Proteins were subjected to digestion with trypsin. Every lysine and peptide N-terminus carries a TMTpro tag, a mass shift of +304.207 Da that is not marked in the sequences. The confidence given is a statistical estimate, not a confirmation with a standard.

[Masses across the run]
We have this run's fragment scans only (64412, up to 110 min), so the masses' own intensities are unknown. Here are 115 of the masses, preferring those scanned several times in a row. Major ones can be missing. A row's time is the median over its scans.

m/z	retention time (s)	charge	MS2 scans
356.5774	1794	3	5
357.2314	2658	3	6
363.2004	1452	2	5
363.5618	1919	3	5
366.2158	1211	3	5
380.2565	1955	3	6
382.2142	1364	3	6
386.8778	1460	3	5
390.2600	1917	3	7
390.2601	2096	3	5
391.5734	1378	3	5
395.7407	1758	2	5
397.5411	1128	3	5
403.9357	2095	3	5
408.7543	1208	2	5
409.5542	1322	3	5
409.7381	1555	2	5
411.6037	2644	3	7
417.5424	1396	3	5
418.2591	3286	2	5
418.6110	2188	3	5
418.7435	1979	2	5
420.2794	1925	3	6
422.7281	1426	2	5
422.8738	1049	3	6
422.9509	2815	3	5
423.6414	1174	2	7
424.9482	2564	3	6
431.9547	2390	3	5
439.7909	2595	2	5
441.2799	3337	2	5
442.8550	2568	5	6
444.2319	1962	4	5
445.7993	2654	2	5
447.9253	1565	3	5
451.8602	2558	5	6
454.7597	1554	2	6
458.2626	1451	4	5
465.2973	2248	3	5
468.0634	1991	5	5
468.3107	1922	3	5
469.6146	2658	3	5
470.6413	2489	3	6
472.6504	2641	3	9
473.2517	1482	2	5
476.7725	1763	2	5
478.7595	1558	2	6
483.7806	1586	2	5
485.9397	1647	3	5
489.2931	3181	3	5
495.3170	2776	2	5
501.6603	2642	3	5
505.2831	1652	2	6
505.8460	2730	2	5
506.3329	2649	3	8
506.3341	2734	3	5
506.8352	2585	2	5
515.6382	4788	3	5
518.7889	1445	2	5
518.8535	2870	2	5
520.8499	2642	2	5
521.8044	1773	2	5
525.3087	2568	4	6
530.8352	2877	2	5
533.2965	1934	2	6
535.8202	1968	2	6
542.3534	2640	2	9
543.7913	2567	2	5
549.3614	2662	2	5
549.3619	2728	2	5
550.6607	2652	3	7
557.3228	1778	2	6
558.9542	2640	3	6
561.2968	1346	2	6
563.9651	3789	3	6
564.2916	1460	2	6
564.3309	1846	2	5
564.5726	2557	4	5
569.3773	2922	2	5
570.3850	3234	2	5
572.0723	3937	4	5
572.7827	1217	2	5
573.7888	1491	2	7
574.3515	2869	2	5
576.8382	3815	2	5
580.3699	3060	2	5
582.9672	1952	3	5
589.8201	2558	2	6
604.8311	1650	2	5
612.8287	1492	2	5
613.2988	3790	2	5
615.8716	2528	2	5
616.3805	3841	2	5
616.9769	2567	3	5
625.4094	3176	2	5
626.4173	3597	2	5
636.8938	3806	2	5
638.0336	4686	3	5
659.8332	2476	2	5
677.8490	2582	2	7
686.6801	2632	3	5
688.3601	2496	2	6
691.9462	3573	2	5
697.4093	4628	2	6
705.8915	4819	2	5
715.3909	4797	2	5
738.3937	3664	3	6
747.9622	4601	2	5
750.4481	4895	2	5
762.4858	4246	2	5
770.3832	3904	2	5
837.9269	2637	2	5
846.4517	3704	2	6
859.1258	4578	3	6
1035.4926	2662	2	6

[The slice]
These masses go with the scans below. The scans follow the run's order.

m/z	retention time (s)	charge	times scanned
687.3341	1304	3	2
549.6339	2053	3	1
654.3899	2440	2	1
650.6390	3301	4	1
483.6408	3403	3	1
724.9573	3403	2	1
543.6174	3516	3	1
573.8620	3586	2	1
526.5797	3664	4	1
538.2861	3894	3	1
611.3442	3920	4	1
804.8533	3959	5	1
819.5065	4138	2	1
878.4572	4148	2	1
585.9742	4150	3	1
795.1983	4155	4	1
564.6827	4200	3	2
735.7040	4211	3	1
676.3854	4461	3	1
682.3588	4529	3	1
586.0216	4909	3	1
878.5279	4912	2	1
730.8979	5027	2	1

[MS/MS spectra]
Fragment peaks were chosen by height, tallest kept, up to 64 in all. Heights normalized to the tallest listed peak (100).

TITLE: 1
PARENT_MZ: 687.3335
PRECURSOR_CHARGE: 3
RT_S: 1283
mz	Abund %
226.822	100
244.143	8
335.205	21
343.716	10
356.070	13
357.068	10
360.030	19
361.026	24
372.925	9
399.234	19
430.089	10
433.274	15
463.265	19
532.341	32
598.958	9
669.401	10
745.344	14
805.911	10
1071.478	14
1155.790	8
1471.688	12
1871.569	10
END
Annotated peaks:
- b(1) +Q, 433.274
- b(2) +V, 532.341
- b(3) +H, 669.401
- b(3)^2+, 335.205
- b(4)^2+ +Q, 399.234
- b(5)^2+ +Q, 463.265
- y(10)-CH4SO, 1071.478
Candidate sequences:
  QVHQQAEENNQAM[+15.9949]GR | 0.90

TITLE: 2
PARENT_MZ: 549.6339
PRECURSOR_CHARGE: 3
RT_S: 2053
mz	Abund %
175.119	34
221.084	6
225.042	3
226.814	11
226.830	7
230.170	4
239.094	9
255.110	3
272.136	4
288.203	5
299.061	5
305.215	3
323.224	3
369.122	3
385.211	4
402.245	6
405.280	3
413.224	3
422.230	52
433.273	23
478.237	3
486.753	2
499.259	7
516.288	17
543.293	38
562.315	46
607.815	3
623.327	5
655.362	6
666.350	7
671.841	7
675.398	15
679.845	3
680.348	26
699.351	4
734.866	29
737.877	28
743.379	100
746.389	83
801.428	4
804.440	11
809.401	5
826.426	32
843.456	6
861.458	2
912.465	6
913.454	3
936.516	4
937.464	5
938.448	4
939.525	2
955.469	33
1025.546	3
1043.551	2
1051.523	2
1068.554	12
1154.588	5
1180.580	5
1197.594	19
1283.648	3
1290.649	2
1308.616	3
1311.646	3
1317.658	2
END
Annotated peaks:
- y(1) +R, 175.119
- y(2) +L, 288.203
- y(3) +N, 402.245
- y(4) +N, 516.288
- y(7) +GNR, 843.456
- y(7)^2+, 422.230
- y(8)^2+ +E, 486.753
- y(9)^2+ +L, 543.293
- y(10)^2+ +E, 607.815
- b(1) +Q, 433.273
- b(2) +E, 562.315
- b(3) +L, 675.398
- b(4) +E, 804.440
- b(5) +G, 861.458
- b(8)^2+ +NRN, 623.327
- b(9)^2+ +N, 680.348
- y(4)-NH3, 499.259
- y(5)-NH3, 655.362
- y(7)-NH3, 826.426
- y(8)-NH3, 955.469
- y(8)-NH3^2+, 478.237
- y(9)-NH3, 1068.554
- y(10)-NH3, 1197.594
- b(9)-NH3^2+, 671.841
- a(1), 405.280
- whole tag, 305.215
Candidate sequences:
  QELEGNRNNLR | 0.99

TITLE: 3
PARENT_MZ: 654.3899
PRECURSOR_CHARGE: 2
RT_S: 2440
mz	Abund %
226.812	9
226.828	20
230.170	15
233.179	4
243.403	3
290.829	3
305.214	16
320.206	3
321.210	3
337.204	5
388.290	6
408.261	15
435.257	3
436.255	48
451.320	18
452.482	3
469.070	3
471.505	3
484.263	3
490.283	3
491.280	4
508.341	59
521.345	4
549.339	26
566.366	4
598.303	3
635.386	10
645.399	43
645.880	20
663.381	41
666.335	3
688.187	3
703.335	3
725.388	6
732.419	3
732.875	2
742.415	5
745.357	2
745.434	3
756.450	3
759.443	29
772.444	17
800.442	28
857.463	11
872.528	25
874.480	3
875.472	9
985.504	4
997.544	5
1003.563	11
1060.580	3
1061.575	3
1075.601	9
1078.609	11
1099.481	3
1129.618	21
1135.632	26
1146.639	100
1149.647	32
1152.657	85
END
Annotated peaks: no ion series assigned
Candidate sequences: unassigned

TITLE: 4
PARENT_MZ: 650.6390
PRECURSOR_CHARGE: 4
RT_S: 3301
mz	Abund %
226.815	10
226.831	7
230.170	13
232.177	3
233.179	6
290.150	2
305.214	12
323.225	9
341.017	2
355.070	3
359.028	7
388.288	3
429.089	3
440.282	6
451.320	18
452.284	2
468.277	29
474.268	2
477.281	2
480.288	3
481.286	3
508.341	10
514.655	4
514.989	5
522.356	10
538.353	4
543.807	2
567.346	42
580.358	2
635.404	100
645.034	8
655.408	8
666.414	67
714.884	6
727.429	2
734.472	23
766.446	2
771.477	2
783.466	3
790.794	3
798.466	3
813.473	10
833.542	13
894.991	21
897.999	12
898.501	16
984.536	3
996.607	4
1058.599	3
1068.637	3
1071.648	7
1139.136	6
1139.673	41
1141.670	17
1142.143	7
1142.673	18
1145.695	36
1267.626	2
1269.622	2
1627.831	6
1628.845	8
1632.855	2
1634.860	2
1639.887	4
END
Annotated peaks:
- y(1) +K, 451.320
- y(2) +G, 508.341
- y(3) +F, 655.408
- y(4) +Q, 783.466
- y(6) +FQ, 1058.599
- b(5)^2+, 771.477
- b(5)^3+, 514.655
- y(4)-NH3, 766.446
- whole tag, 305.214
- b(5)^3+ M+1, 514.989
Candidate sequences:
  KQEKDFQQFGK | 0.85

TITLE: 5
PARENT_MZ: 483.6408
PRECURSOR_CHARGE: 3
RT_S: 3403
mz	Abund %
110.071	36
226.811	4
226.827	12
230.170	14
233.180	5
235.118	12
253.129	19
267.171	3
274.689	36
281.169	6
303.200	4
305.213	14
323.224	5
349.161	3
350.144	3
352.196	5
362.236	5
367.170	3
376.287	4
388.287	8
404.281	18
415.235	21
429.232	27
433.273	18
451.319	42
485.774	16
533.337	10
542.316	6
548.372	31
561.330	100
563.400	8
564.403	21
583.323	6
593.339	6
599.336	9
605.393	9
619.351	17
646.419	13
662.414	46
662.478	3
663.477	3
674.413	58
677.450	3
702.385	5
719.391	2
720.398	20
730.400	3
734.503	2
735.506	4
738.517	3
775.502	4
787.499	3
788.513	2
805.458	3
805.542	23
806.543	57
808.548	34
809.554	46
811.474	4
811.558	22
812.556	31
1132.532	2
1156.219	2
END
Annotated peaks:
- y(1) +K, 451.319
- y(2) +P, 548.372
- y(2)^2+, 274.689
- y(3) +G, 605.393
- y(3)^2+, 303.200
- y(4) +G, 662.414
- y(5) +I, 775.502
- b(1) +G, 362.236
- b(2) +A, 433.273
- b(3) +Q, 561.330
- b(4) +L, 674.413
- b(5) +I, 787.499
- a(3), 533.337
- a(4), 646.419
- whole tag, 305.213
Candidate sequences:
  GAQLIGGPK | 0.99

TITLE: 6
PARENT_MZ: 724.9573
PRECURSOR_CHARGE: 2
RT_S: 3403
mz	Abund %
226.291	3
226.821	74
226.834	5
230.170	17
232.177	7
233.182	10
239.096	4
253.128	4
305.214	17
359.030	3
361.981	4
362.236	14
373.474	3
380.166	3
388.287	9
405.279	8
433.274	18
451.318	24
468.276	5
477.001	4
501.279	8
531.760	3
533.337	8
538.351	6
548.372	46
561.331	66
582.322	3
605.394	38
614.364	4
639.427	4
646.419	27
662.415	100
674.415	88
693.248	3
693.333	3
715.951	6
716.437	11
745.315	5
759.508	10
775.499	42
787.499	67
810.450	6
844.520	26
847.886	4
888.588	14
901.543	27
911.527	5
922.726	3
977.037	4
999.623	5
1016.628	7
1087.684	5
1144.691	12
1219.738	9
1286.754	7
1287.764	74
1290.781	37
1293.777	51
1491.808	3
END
The same neutral mass as scan 5, at another charge and at about the same time. Recurring here: scan 5's b(3), b(4), b(5), y(1), y(2), y(3), y(4) and y(5).
Annotated peaks:
- y(1) +K, 451.318
- y(2) +P, 548.372
- y(3) +G, 605.394
- y(4) +G, 662.415
- y(5) +I, 775.499
- y(6) +L, 888.588
- y(8) +AQ, 1087.684
- b(1) +G, 362.236
- b(2) +A, 433.274
- b(3) +Q, 561.331
- b(4) +L, 674.415
- b(5) +I, 787.499
- b(6) +G, 844.520
- b(7) +G, 901.543
- y(7)-NH3, 999.623
- a(2), 405.279
- a(3), 533.337
- a(4), 646.419
- a(5), 759.508
- precursor-H2O^2+, 715.951
- precursor-NH3^2+, 716.437
- whole tag, 305.214
Candidate sequences:
  GAQLIGGPK | 0.99

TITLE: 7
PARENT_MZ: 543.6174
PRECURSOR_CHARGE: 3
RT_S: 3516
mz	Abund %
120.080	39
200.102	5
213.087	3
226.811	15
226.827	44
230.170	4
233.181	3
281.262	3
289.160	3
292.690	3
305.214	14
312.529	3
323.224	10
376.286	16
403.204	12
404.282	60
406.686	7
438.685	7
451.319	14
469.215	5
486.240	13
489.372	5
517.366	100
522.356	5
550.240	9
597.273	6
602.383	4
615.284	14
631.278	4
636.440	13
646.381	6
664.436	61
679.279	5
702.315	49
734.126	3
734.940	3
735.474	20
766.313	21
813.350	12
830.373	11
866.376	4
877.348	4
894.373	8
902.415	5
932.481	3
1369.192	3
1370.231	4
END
Annotated peaks:
- y(2) +NR, 289.160
- y(3) +N, 403.204
- y(4) +M[+15.9949], 550.240
- y(5) +E, 679.279
- y(6) +S, 766.313
- y(7) +Q, 894.373
- b(1) +V, 404.282
- b(2) +L, 517.366
- b(3) +F, 664.436
- b(4) +A, 735.474
- y(4)-CH4SO, 486.240
- y(5)-CH4SO, 615.284
- y(6)-CH4SO, 702.315
- y(7)-CH4SO, 830.373
- y(7)-NH3, 877.348
- y(7)-H2O^2+, 438.685
- a(1), 376.286
- a(2), 489.372
- a(3), 636.440
- internal-AQ, 200.102
- imm(F), 120.080
- whole tag, 305.214
Candidate sequences:
  VLFAQSEM[+15.9949]NNR | 0.99

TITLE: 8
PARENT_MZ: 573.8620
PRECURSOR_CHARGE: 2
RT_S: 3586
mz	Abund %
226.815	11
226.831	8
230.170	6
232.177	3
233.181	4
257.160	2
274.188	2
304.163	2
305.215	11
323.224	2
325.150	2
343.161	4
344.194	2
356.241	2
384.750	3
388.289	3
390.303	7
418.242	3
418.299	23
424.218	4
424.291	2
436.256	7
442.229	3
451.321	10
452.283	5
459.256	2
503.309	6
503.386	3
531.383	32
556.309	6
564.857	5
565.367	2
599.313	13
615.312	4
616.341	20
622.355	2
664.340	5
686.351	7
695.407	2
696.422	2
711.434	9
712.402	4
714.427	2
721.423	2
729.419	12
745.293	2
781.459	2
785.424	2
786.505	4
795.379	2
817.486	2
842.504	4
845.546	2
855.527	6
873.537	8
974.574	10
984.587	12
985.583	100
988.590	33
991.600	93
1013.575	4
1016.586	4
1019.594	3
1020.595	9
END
Annotated peaks:
- y(2) +VR, 274.188
- y(4) +GS, 418.242
- y(6) +PT, 616.341
- y(7) +L, 729.419
- b(1) +L, 418.299
- b(2) +L, 531.383
- b(5) +PTG, 786.505
- b(6) +S, 873.537
- y(2)-NH3, 257.160
- y(3)-NH3, 344.194
- y(6)-NH3, 599.313
- y(7)-NH3, 712.402
- b(6)-H2O, 855.527
- a(1), 390.303
- a(2), 503.386
- a(6), 845.546
- precursor-H2O^2+, 564.857
- internal-PTGS, 343.161
- internal-PTGSV, 442.229
- whole tag, 305.215
Candidate sequences:
  LLPTGSVR | 0.95

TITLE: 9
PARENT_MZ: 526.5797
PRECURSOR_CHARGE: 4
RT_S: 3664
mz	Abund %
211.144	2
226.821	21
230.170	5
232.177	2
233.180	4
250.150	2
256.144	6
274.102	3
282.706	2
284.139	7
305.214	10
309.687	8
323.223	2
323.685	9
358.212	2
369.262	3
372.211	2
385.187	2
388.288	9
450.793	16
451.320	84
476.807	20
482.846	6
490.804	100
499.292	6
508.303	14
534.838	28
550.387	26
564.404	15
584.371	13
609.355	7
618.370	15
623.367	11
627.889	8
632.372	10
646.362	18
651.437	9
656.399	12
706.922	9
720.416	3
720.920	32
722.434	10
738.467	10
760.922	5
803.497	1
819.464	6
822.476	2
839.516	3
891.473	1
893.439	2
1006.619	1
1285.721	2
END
Annotated peaks:
- y(1) +K, 451.320
- y(2) +V, 550.387
- b(1)^2+ +K, 369.262
- b(2)^2+ +Y, 450.793
- b(4)^2+ +PA, 534.838
- b(5)^2+ +V, 584.371
- b(6)^2+ +S, 627.889
- b(7)^2+ +G, 656.399
- b(8)^2+ +E, 720.920
- b(3)-NH3^2+, 490.804
- internal-SGE, 274.102
- whole tag, 305.214
Candidate sequences:
  KYPAVSGEIVK | 0.99

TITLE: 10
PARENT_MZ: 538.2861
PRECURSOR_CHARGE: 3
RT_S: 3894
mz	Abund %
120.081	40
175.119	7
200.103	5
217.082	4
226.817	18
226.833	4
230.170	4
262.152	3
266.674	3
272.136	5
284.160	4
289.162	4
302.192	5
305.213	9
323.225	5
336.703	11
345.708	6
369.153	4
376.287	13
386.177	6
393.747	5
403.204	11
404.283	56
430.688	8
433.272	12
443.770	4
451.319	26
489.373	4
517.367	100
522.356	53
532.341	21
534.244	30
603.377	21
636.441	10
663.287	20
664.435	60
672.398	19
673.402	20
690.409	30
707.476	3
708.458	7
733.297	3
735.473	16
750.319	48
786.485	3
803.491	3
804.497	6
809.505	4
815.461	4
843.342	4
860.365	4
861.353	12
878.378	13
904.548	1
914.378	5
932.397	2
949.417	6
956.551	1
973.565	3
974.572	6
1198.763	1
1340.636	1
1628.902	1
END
Compared with scan 7, this peptide measures about 15.99 Da lighter. The peaks in common include that scan's b(1), b(2), b(3), b(4), y(2) and y(3). Moved by the same mass: scan 7's y(4) to 534.244, y(5) to 663.287, y(6) to 750.319, y(7) to 878.378.
Annotated peaks:
- y(1) +R, 175.119
- y(2) +N, 289.162
- y(3) +N, 403.204
- y(4) +M, 534.244
- y(5) +E, 663.287
- y(6) +S, 750.319
- y(7) +Q, 878.378
- y(8) +A, 949.417
- b(1) +V, 404.283
- b(2) +L, 517.367
- b(3) +F, 664.435
- b(4) +A, 735.473
- y(2)-NH3, 272.136
- y(3)-NH3, 386.177
- y(6)-NH3, 733.297
- y(7)-H2O, 860.365
- y(7)-NH3, 861.353
- y(7)-H2O^2+, 430.688
- y(8)-NH3, 932.397
- a(1), 376.287
- a(2), 489.373
- a(3), 636.441
- a(4), 707.476
- internal-AQ, 200.103
- internal-SE, 217.082
- imm(F), 120.081
- whole tag, 305.213
Candidate sequences:
  VLFAQSEMNNR | 0.99
Further peaks fit a co-eluting peptide: GAVASLTSVAK, charge 3, m/z 538.00; its peaks: b(2) 433.272, y(1) 451.319, y(2) 522.356, b(3) 532.341, b(4) 603.377, b(5) 690.409, y(4) 708.458, b(6) 803.491, y(5) 809.505, b(7) 904.548

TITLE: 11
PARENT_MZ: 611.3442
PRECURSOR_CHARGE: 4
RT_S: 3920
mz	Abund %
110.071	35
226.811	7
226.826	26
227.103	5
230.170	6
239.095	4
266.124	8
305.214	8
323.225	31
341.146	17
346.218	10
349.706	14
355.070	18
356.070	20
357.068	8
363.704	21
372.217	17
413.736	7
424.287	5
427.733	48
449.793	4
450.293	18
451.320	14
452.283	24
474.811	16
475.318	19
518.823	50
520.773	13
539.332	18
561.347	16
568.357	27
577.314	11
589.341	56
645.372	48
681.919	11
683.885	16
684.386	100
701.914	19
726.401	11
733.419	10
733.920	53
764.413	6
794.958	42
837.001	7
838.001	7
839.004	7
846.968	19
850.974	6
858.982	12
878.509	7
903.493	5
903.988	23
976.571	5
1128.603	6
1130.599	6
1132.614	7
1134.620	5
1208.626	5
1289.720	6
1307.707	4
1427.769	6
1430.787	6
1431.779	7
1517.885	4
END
Annotated peaks:
- y(1) +K, 451.320
- y(5)^2+, 474.811
- y(6)^2+ +E, 539.332
- y(8)^2+ +PD, 645.372
- y(9)^2+ +L, 701.914
- y(10)^2+ +W, 794.958
- y(11)^2+ +Q, 858.982
- b(1) +F, 452.283
- b(2) +H, 589.341
- b(3) +H, 726.401
- b(3)^2+, 363.704
- b(4)^2+ +Q, 427.733
- b(5)^2+ +W, 520.773
- b(6)^2+ +L, 577.314
- a(1), 424.287
- a(2), 561.347
- imm(H), 110.071
- whole tag, 305.214
Candidate sequences:
  FHHQWLPDELRVEK | 0.99

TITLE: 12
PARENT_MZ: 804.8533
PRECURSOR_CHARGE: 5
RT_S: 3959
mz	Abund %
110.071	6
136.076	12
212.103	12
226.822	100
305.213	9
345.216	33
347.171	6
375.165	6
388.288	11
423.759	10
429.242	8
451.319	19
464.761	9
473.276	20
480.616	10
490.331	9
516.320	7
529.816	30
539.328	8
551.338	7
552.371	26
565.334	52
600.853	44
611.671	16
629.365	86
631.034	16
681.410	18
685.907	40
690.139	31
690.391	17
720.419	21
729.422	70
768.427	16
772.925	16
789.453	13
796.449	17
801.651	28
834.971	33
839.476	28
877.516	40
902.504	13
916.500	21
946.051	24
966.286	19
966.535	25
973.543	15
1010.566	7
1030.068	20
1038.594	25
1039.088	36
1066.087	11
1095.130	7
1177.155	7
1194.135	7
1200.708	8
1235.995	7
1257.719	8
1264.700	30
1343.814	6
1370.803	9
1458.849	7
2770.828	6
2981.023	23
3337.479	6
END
Annotated peaks:
- y(1) +K, 451.319
- y(2) +T, 552.371
- y(3) +E, 681.410
- y(5) +SA, 839.476
- y(9), 1264.700
- y(11)^2+ +GK, 877.516
- y(12)^2+ +H, 946.051
- y(12)^3+, 631.034
- y(14)^2+ +NA, 1038.594
- y(15)^2+ +I, 1095.130
- b(3)^2+ +RLD, 345.216
- b(6)^2+ +NAA, 473.276
- b(7)^2+ +L, 529.816
- b(8)^2+ +A, 565.334
- b(9) +A, 1200.708
- b(9)^2+, 600.853
- b(10) +G, 1257.719
- b(10)^2+, 629.365
- b(11) +I, 1370.803
- b(11)^2+, 685.907
- b(12)^2+ +S, 729.422
- b(14)^2+ +PN, 834.971
- b(15)^2+ +Y, 916.500
- b(17)^2+ +IN, 1030.068
- b(5)-NH3^2+, 429.242
- b(6)-NH3^2+, 464.761
- b(12)-H2O^2+, 720.419
- internal-PN, 212.103
- internal-PNY, 375.165
- internal-GK, 490.331
- imm(H), 110.071
- imm(Y), 136.076
- whole tag, 305.213
- y(14)^2+ M+1, 1039.088
Candidate sequences:
  RLDNAALAAGISPNYINAHGKPQSISAETK | 0.99

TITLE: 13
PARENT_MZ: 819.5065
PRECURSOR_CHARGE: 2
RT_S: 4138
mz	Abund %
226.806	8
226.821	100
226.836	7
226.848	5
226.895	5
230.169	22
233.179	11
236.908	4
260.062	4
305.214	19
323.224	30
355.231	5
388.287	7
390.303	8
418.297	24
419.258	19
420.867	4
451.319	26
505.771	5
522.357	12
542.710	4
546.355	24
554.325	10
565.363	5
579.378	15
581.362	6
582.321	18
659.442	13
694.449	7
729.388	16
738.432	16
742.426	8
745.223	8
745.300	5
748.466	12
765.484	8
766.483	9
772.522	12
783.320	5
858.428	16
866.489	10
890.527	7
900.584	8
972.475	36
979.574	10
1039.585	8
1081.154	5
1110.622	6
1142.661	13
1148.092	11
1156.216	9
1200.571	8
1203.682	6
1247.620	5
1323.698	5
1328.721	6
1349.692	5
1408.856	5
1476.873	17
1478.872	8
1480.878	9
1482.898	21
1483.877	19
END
Annotated peaks:
- y(1) +K, 451.319
- y(2) +A, 522.357
- y(4) +SE, 738.432
- y(5) +Q, 866.489
- y(6) +L, 979.574
- b(1) +I, 418.297
- b(2) +Q, 546.355
- b(3) +I, 659.442
- b(4) +L, 772.522
- b(5) +Q, 900.584
- y(8)-NH3, 1203.682
- a(1), 390.303
- internal-QIL, 355.231
- whole tag, 305.214
Candidate sequences:
  IQILQSEAK | 0.99

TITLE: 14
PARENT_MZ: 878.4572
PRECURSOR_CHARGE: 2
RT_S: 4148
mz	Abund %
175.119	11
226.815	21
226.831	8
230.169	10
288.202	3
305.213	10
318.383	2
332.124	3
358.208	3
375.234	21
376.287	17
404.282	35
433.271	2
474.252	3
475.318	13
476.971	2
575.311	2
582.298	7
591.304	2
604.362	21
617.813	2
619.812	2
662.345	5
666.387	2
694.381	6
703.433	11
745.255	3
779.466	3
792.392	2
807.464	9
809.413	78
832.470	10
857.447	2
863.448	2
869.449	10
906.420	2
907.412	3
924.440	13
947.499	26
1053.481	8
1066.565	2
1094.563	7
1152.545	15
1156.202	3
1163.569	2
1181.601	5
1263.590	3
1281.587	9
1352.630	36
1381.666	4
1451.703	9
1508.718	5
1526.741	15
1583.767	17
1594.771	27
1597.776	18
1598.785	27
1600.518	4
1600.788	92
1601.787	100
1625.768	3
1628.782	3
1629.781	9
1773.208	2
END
Annotated peaks:
- y(1) +R, 175.119
- y(2) +I, 288.202
- y(3) +S, 375.234
- y(5) +AE, 575.311
- y(6) +S, 662.345
- y(7) +F, 809.413
- y(8) +D, 924.440
- y(9) +E, 1053.481
- y(10) +V, 1152.545
- y(11) +E, 1281.587
- y(12) +A, 1352.630
- b(1) +V, 404.282
- b(2) +A, 475.318
- b(3) +E, 604.362
- b(4) +V, 703.433
- b(5) +E, 832.470
- b(6) +D, 947.499
- b(7) +F, 1094.563
- b(8) +S, 1181.601
- b(10) +AE, 1381.666
- y(3)-NH3, 358.208
- y(7)-NH3, 792.392
- y(8)-H2O, 906.420
- y(8)-NH3, 907.412
- y(11)-H2O, 1263.590
- a(1), 376.287
- a(7), 1066.565
- precursor-H2O^2+, 869.449
- whole tag, 305.213
Candidate sequences:
  VAEVEDFSAESIR | 0.99

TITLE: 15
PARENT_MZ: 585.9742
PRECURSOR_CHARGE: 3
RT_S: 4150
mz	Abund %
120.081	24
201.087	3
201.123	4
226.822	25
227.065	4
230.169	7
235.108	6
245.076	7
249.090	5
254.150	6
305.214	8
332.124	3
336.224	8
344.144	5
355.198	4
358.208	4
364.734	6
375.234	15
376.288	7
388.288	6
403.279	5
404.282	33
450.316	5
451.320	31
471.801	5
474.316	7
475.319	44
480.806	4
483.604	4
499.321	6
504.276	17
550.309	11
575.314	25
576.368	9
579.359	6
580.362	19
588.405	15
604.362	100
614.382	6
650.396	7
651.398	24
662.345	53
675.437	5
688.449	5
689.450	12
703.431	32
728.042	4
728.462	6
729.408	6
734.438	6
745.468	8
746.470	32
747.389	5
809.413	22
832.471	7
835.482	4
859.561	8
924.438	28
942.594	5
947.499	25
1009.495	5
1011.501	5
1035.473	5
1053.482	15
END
The same neutral mass as scan 14, in a different charge state and at about the same time. Shared peaks include scan 14's b(5), b(6), y(3), y(5), y(6), y(7), y(8) and y(9).
Annotated peaks:
- y(3) +SIR, 375.234
- y(4) +E, 504.276
- y(5) +A, 575.314
- y(6) +S, 662.345
- y(7) +F, 809.413
- y(8) +D, 924.438
- y(9) +E, 1053.482
- b(1) +V, 404.282
- b(2) +A, 475.319
- b(3) +E, 604.362
- b(4) +V, 703.431
- b(5) +E, 832.471
- b(6) +D, 947.499
- y(3)-NH3, 358.208
- y(9)-H2O, 1035.473
- a(1), 376.288
- a(3), 576.368
- a(4), 675.437
- internal-AE, 201.087
- internal-SI, 201.123
- internal-ED-H2O, 227.065
- internal-FS, 235.108
- internal-ED, 245.076
- internal-VED, 344.144
- imm(F), 120.081
- whole tag, 305.214
Candidate sequences:
  VAEVEDFSAESIR | 0.99

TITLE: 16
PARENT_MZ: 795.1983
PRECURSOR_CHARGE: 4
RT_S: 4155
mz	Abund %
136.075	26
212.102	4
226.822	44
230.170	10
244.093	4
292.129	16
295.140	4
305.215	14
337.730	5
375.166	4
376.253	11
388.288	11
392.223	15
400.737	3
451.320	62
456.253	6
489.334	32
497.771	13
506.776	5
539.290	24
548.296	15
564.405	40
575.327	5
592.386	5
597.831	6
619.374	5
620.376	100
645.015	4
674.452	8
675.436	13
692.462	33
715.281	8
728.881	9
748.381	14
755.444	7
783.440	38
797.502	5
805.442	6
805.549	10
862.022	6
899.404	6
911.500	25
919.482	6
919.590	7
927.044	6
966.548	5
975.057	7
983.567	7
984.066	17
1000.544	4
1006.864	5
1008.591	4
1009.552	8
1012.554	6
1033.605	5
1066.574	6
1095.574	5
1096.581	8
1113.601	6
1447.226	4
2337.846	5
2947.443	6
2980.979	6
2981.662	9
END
Annotated peaks:
- y(1) +K, 451.320
- y(2) +L, 564.405
- y(3) +Q, 692.462
- y(4) +I, 805.549
- y(5) +N, 919.590
- y(8)^2+ +KNQ, 797.502
- y(9)^2+ +E, 862.022
- y(11)^2+ +NE, 983.567
- b(1) +A, 376.253
- b(2) +L, 489.334
- b(3) +M, 620.376
- b(4) +Y, 783.440
- b(5) +Q, 911.500
- b(6) +T, 1012.554
- b(7) +T, 1113.601
- y(3)-H2O, 674.452
- y(3)-NH3, 675.436
- y(11)-NH3^2+, 975.057
- b(7)-H2O, 1095.574
- b(12)-NH3^2+, 1000.544
- a(3), 592.386
- a(4), 755.444
- internal-NE, 244.093
- internal-YQ, 292.129
- internal-NEEK, 805.442
- imm(Y), 136.075
- whole tag, 305.215
Candidate sequences:
  ALMYQTTVNEEKNQNIQLK | 0.99

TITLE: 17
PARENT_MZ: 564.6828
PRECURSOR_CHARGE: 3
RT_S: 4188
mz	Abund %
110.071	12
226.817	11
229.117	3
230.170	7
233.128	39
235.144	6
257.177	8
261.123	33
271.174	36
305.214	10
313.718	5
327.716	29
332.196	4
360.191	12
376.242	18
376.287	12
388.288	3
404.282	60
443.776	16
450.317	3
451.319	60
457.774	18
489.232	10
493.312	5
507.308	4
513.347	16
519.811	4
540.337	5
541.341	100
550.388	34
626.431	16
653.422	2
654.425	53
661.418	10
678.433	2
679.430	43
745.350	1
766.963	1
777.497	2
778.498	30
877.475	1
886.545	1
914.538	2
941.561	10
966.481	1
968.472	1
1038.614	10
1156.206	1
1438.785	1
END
Annotated peaks:
- y(1) +K, 451.319
- y(2) +V, 550.388
- y(3) +E, 679.430
- y(4) +V, 778.498
- y(5) +Y, 941.561
- y(6) +P, 1038.614
- y(6)^2+, 519.811
- b(1) +V, 404.282
- b(2) +H, 541.341
- b(2)^2+, 271.174
- b(3) +L, 654.425
- b(3)^2+, 327.716
- b(4)^2+ +P, 376.242
- b(5) +Y, 914.538
- b(5)^2+, 457.774
- b(6)^2+ +V, 507.308
- y(3)-H2O, 661.418
- a(1), 376.287
- a(2), 513.347
- a(3), 626.431
- a(5), 886.545
- internal-VE, 229.117
- internal-PY-CO, 233.128
- internal-PY, 261.123
- internal-PYV, 360.191
- internal-PYVE, 489.232
- imm(H), 110.071
- whole tag, 305.214
Candidate sequences:
  VHLPYVEVK | 0.99

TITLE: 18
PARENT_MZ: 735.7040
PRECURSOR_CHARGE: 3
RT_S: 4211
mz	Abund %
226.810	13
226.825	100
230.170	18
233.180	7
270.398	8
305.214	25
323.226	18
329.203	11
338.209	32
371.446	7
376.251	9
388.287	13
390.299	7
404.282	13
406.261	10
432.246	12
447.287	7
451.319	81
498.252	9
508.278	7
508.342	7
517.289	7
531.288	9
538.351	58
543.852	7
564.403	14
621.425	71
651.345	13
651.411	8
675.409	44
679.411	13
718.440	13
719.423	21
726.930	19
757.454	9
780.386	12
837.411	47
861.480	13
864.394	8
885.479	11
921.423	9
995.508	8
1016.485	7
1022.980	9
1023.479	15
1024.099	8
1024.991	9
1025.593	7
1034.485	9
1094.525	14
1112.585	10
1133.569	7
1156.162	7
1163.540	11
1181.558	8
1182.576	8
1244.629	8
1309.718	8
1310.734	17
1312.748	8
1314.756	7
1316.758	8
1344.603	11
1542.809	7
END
Annotated peaks:
- y(1) +K, 451.319
- y(2) +S, 538.351
- y(3) +H, 675.409
- y(3)^2+, 338.209
- y(4) +W, 861.480
- b(1) +T, 406.261
- b(3) +MN, 651.345
- b(4) +E, 780.386
- b(5) +G, 837.411
- b(6) +W, 1023.479
- b(7) +A, 1094.525
- b(8) +S, 1181.558
- b(9) +Y, 1344.603
- y(3)-H2O^2+, 329.203
- b(8)-H2O, 1163.540
- whole tag, 305.214
Candidate sequences:
  TMNEGWASYWHSK | 0.99

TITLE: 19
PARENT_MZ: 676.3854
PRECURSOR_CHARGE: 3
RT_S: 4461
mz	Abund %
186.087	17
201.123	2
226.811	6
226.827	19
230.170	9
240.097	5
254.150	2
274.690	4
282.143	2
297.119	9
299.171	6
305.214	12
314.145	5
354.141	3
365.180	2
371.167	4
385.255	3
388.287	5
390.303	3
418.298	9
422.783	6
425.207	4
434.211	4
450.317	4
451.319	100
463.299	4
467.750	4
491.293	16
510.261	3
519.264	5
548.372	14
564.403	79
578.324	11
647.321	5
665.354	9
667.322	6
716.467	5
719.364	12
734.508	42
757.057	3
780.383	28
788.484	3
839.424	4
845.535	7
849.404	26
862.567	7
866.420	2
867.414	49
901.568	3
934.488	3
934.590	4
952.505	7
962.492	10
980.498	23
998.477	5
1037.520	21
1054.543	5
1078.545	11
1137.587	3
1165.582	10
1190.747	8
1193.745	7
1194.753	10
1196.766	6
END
Annotated peaks:
- y(1) +K, 451.319
- y(2) +L, 564.403
- y(4) +GL, 734.508
- y(5) +Q, 862.567
- b(1) +W, 491.293
- b(2) +S, 578.324
- b(3) +S, 665.354
- b(4) +D, 780.383
- b(5) +S, 867.414
- b(6) +L, 980.498
- b(7) +G, 1037.520
- b(8) +Q, 1165.582
- y(5)-NH3, 845.535
- b(5)-H2O, 849.404
- b(6)-H2O, 962.492
- a(1), 463.299
- a(5), 839.424
- a(6), 952.505
- a(8), 1137.587
- internal-GQ, 186.087
- internal-SL, 201.123
- internal-LGQ, 299.171
- internal-GQQ, 314.145
- internal-GQQG, 371.167
- whole tag, 305.214
Candidate sequences:
  WSSDSLGQQGLLK | 0.99

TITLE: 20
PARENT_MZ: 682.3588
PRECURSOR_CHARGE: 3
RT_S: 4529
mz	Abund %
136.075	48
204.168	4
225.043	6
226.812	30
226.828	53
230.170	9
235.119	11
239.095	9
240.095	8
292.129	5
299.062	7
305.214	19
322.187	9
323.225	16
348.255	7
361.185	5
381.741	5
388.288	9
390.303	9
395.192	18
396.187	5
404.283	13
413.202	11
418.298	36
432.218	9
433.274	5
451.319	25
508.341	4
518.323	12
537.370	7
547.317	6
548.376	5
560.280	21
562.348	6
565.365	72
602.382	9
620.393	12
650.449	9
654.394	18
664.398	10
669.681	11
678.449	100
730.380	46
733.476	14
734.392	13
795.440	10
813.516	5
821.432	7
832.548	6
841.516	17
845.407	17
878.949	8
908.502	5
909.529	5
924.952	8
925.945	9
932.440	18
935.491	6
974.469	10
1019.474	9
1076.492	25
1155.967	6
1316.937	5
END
Annotated peaks:
- y(3) +ADR, 361.185
- y(4) +A, 432.218
- y(5) +Q, 560.280
- y(7) +GI, 730.380
- y(8) +N[+0.9840], 845.407
- y(9) +S, 932.440
- y(10) +S, 1019.474
- y(11) +G, 1076.492
- b(1) +L, 418.298
- b(2) +F, 565.365
- b(3) +L, 678.449
- b(4) +Y, 841.516
- a(1), 390.303
- a(2), 537.370
- a(3), 650.449
- a(4), 813.516
- internal-YQ, 292.129
- imm(Y), 136.075
- whole tag, 305.214
Candidate sequences:
  LFLYQGSSN[+0.9840]GIQAADR | 0.99

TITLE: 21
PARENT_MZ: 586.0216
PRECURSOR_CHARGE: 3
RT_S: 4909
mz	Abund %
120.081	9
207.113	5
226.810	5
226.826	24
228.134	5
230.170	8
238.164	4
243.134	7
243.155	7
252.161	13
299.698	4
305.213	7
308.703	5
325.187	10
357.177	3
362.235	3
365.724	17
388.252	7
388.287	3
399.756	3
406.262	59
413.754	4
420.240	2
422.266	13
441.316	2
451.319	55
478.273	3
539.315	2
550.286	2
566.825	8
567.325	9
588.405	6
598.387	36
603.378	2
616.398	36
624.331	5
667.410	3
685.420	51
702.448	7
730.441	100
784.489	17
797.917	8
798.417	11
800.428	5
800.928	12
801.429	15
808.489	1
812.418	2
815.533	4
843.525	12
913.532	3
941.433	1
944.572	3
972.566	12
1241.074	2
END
Annotated peaks:
- y(1) +K, 451.319
- y(2) +F, 598.387
- y(2)^2+, 299.698
- y(3) +S, 685.420
- y(4) +V, 784.489
- y(5) +E, 913.532
- b(1) +T, 406.262
- b(3) +PL, 616.398
- b(4) +N, 730.441
- b(5) +L, 843.525
- b(6) +E, 972.566
- y(3)-H2O, 667.410
- a(3), 588.405
- a(4), 702.448
- a(5), 815.533
- a(6), 944.572
- internal-LN, 228.134
- internal-LE, 243.134
- internal-PLN, 325.187
- internal-NLE, 357.177
- imm(F), 120.081
- whole tag, 305.213
Candidate sequences:
  TPLNLEVSFK | 0.99

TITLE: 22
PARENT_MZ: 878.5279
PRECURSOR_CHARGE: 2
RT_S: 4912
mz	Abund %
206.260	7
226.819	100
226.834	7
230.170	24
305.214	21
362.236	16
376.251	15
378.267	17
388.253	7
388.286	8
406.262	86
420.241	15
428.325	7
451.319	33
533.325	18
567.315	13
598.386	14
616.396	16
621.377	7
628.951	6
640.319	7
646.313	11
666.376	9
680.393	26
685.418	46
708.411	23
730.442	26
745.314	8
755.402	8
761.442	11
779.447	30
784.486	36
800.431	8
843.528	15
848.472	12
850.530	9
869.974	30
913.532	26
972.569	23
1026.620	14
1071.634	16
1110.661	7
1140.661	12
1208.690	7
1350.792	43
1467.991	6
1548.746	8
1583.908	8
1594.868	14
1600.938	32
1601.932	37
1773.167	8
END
The same neutral mass as scan 21, in a different charge state and at about the same time. Shared peaks include scan 21's b(4), b(5), b(6), y(1), y(2), y(3), y(4) and y(5).
Annotated peaks:
- y(1) +K, 451.319
- y(2) +F, 598.386
- y(3) +S, 685.418
- y(4) +V, 784.486
- y(5) +E, 913.532
- y(6) +L, 1026.620
- y(7) +N, 1140.661
- y(9) +PL, 1350.792
- b(1) +T, 406.262
- b(3) +PL, 616.396
- b(4) +N, 730.442
- b(5) +L, 843.528
- b(6) +E, 972.569
- b(7) +V, 1071.634
- a(1), 378.267
- internal-PLNLE, 567.315
- whole tag, 305.214
Candidate sequences:
  TPLNLEVSFK | 0.99

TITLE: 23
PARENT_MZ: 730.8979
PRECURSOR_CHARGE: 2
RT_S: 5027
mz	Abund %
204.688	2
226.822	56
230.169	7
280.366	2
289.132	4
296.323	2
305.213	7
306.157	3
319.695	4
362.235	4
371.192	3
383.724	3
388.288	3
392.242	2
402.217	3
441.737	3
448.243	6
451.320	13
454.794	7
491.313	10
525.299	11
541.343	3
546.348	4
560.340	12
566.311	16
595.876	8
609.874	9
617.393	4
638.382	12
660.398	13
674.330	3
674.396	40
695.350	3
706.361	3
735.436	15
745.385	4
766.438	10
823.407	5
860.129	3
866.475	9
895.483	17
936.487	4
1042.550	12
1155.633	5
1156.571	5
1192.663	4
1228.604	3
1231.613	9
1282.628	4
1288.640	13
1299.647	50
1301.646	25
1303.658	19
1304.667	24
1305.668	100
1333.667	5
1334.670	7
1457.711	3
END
Annotated peaks:
- y(2) +MR, 306.157
- y(4) +FL, 566.311
- y(5) +E, 695.350
- y(6) +Q, 823.407
- y(7) +I, 936.487
- b(1) +G, 362.235
- b(2) +Y, 525.299
- b(3) +I, 638.382
- b(4) +Q, 766.438
- b(5) +E, 895.483
- b(6) +F, 1042.550
- b(7) +L, 1155.633
- y(2)-NH3, 289.132
- y(3)-NH3, 402.217
- whole tag, 305.213
Candidate sequences:
  GYIQEFLMR | 0.99

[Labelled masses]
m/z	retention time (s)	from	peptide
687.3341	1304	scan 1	QVHQQAEENNQAM[+15.9949]GR
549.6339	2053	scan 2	QELEGNRNNLR
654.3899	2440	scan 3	not assigned
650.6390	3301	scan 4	KQEKDFQQFGK
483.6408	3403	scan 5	GAQLIGGPK
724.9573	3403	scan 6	GAQLIGGPK
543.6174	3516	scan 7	VLFAQSEM[+15.9949]NNR
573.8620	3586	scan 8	LLPTGSVR
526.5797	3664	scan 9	KYPAVSGEIVK
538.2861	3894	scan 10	VLFAQSEMNNR
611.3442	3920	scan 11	FHHQWLPDELRVEK
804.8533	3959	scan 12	RLDNAALAAGISPNYINAHGKPQSISAETK
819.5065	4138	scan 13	IQILQSEAK
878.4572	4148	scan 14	VAEVEDFSAESIR
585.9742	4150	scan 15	VAEVEDFSAESIR
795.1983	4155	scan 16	ALMYQTTVNEEKNQNIQLK
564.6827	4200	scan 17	VHLPYVEVK
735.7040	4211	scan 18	TMNEGWASYWHSK
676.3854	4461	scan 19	WSSDSLGQQGLLK
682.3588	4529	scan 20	LFLYQGSSN[+0.9840]GIQAADR
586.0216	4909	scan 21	TPLNLEVSFK
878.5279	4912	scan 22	TPLNLEVSFK
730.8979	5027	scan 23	GYIQEFLMR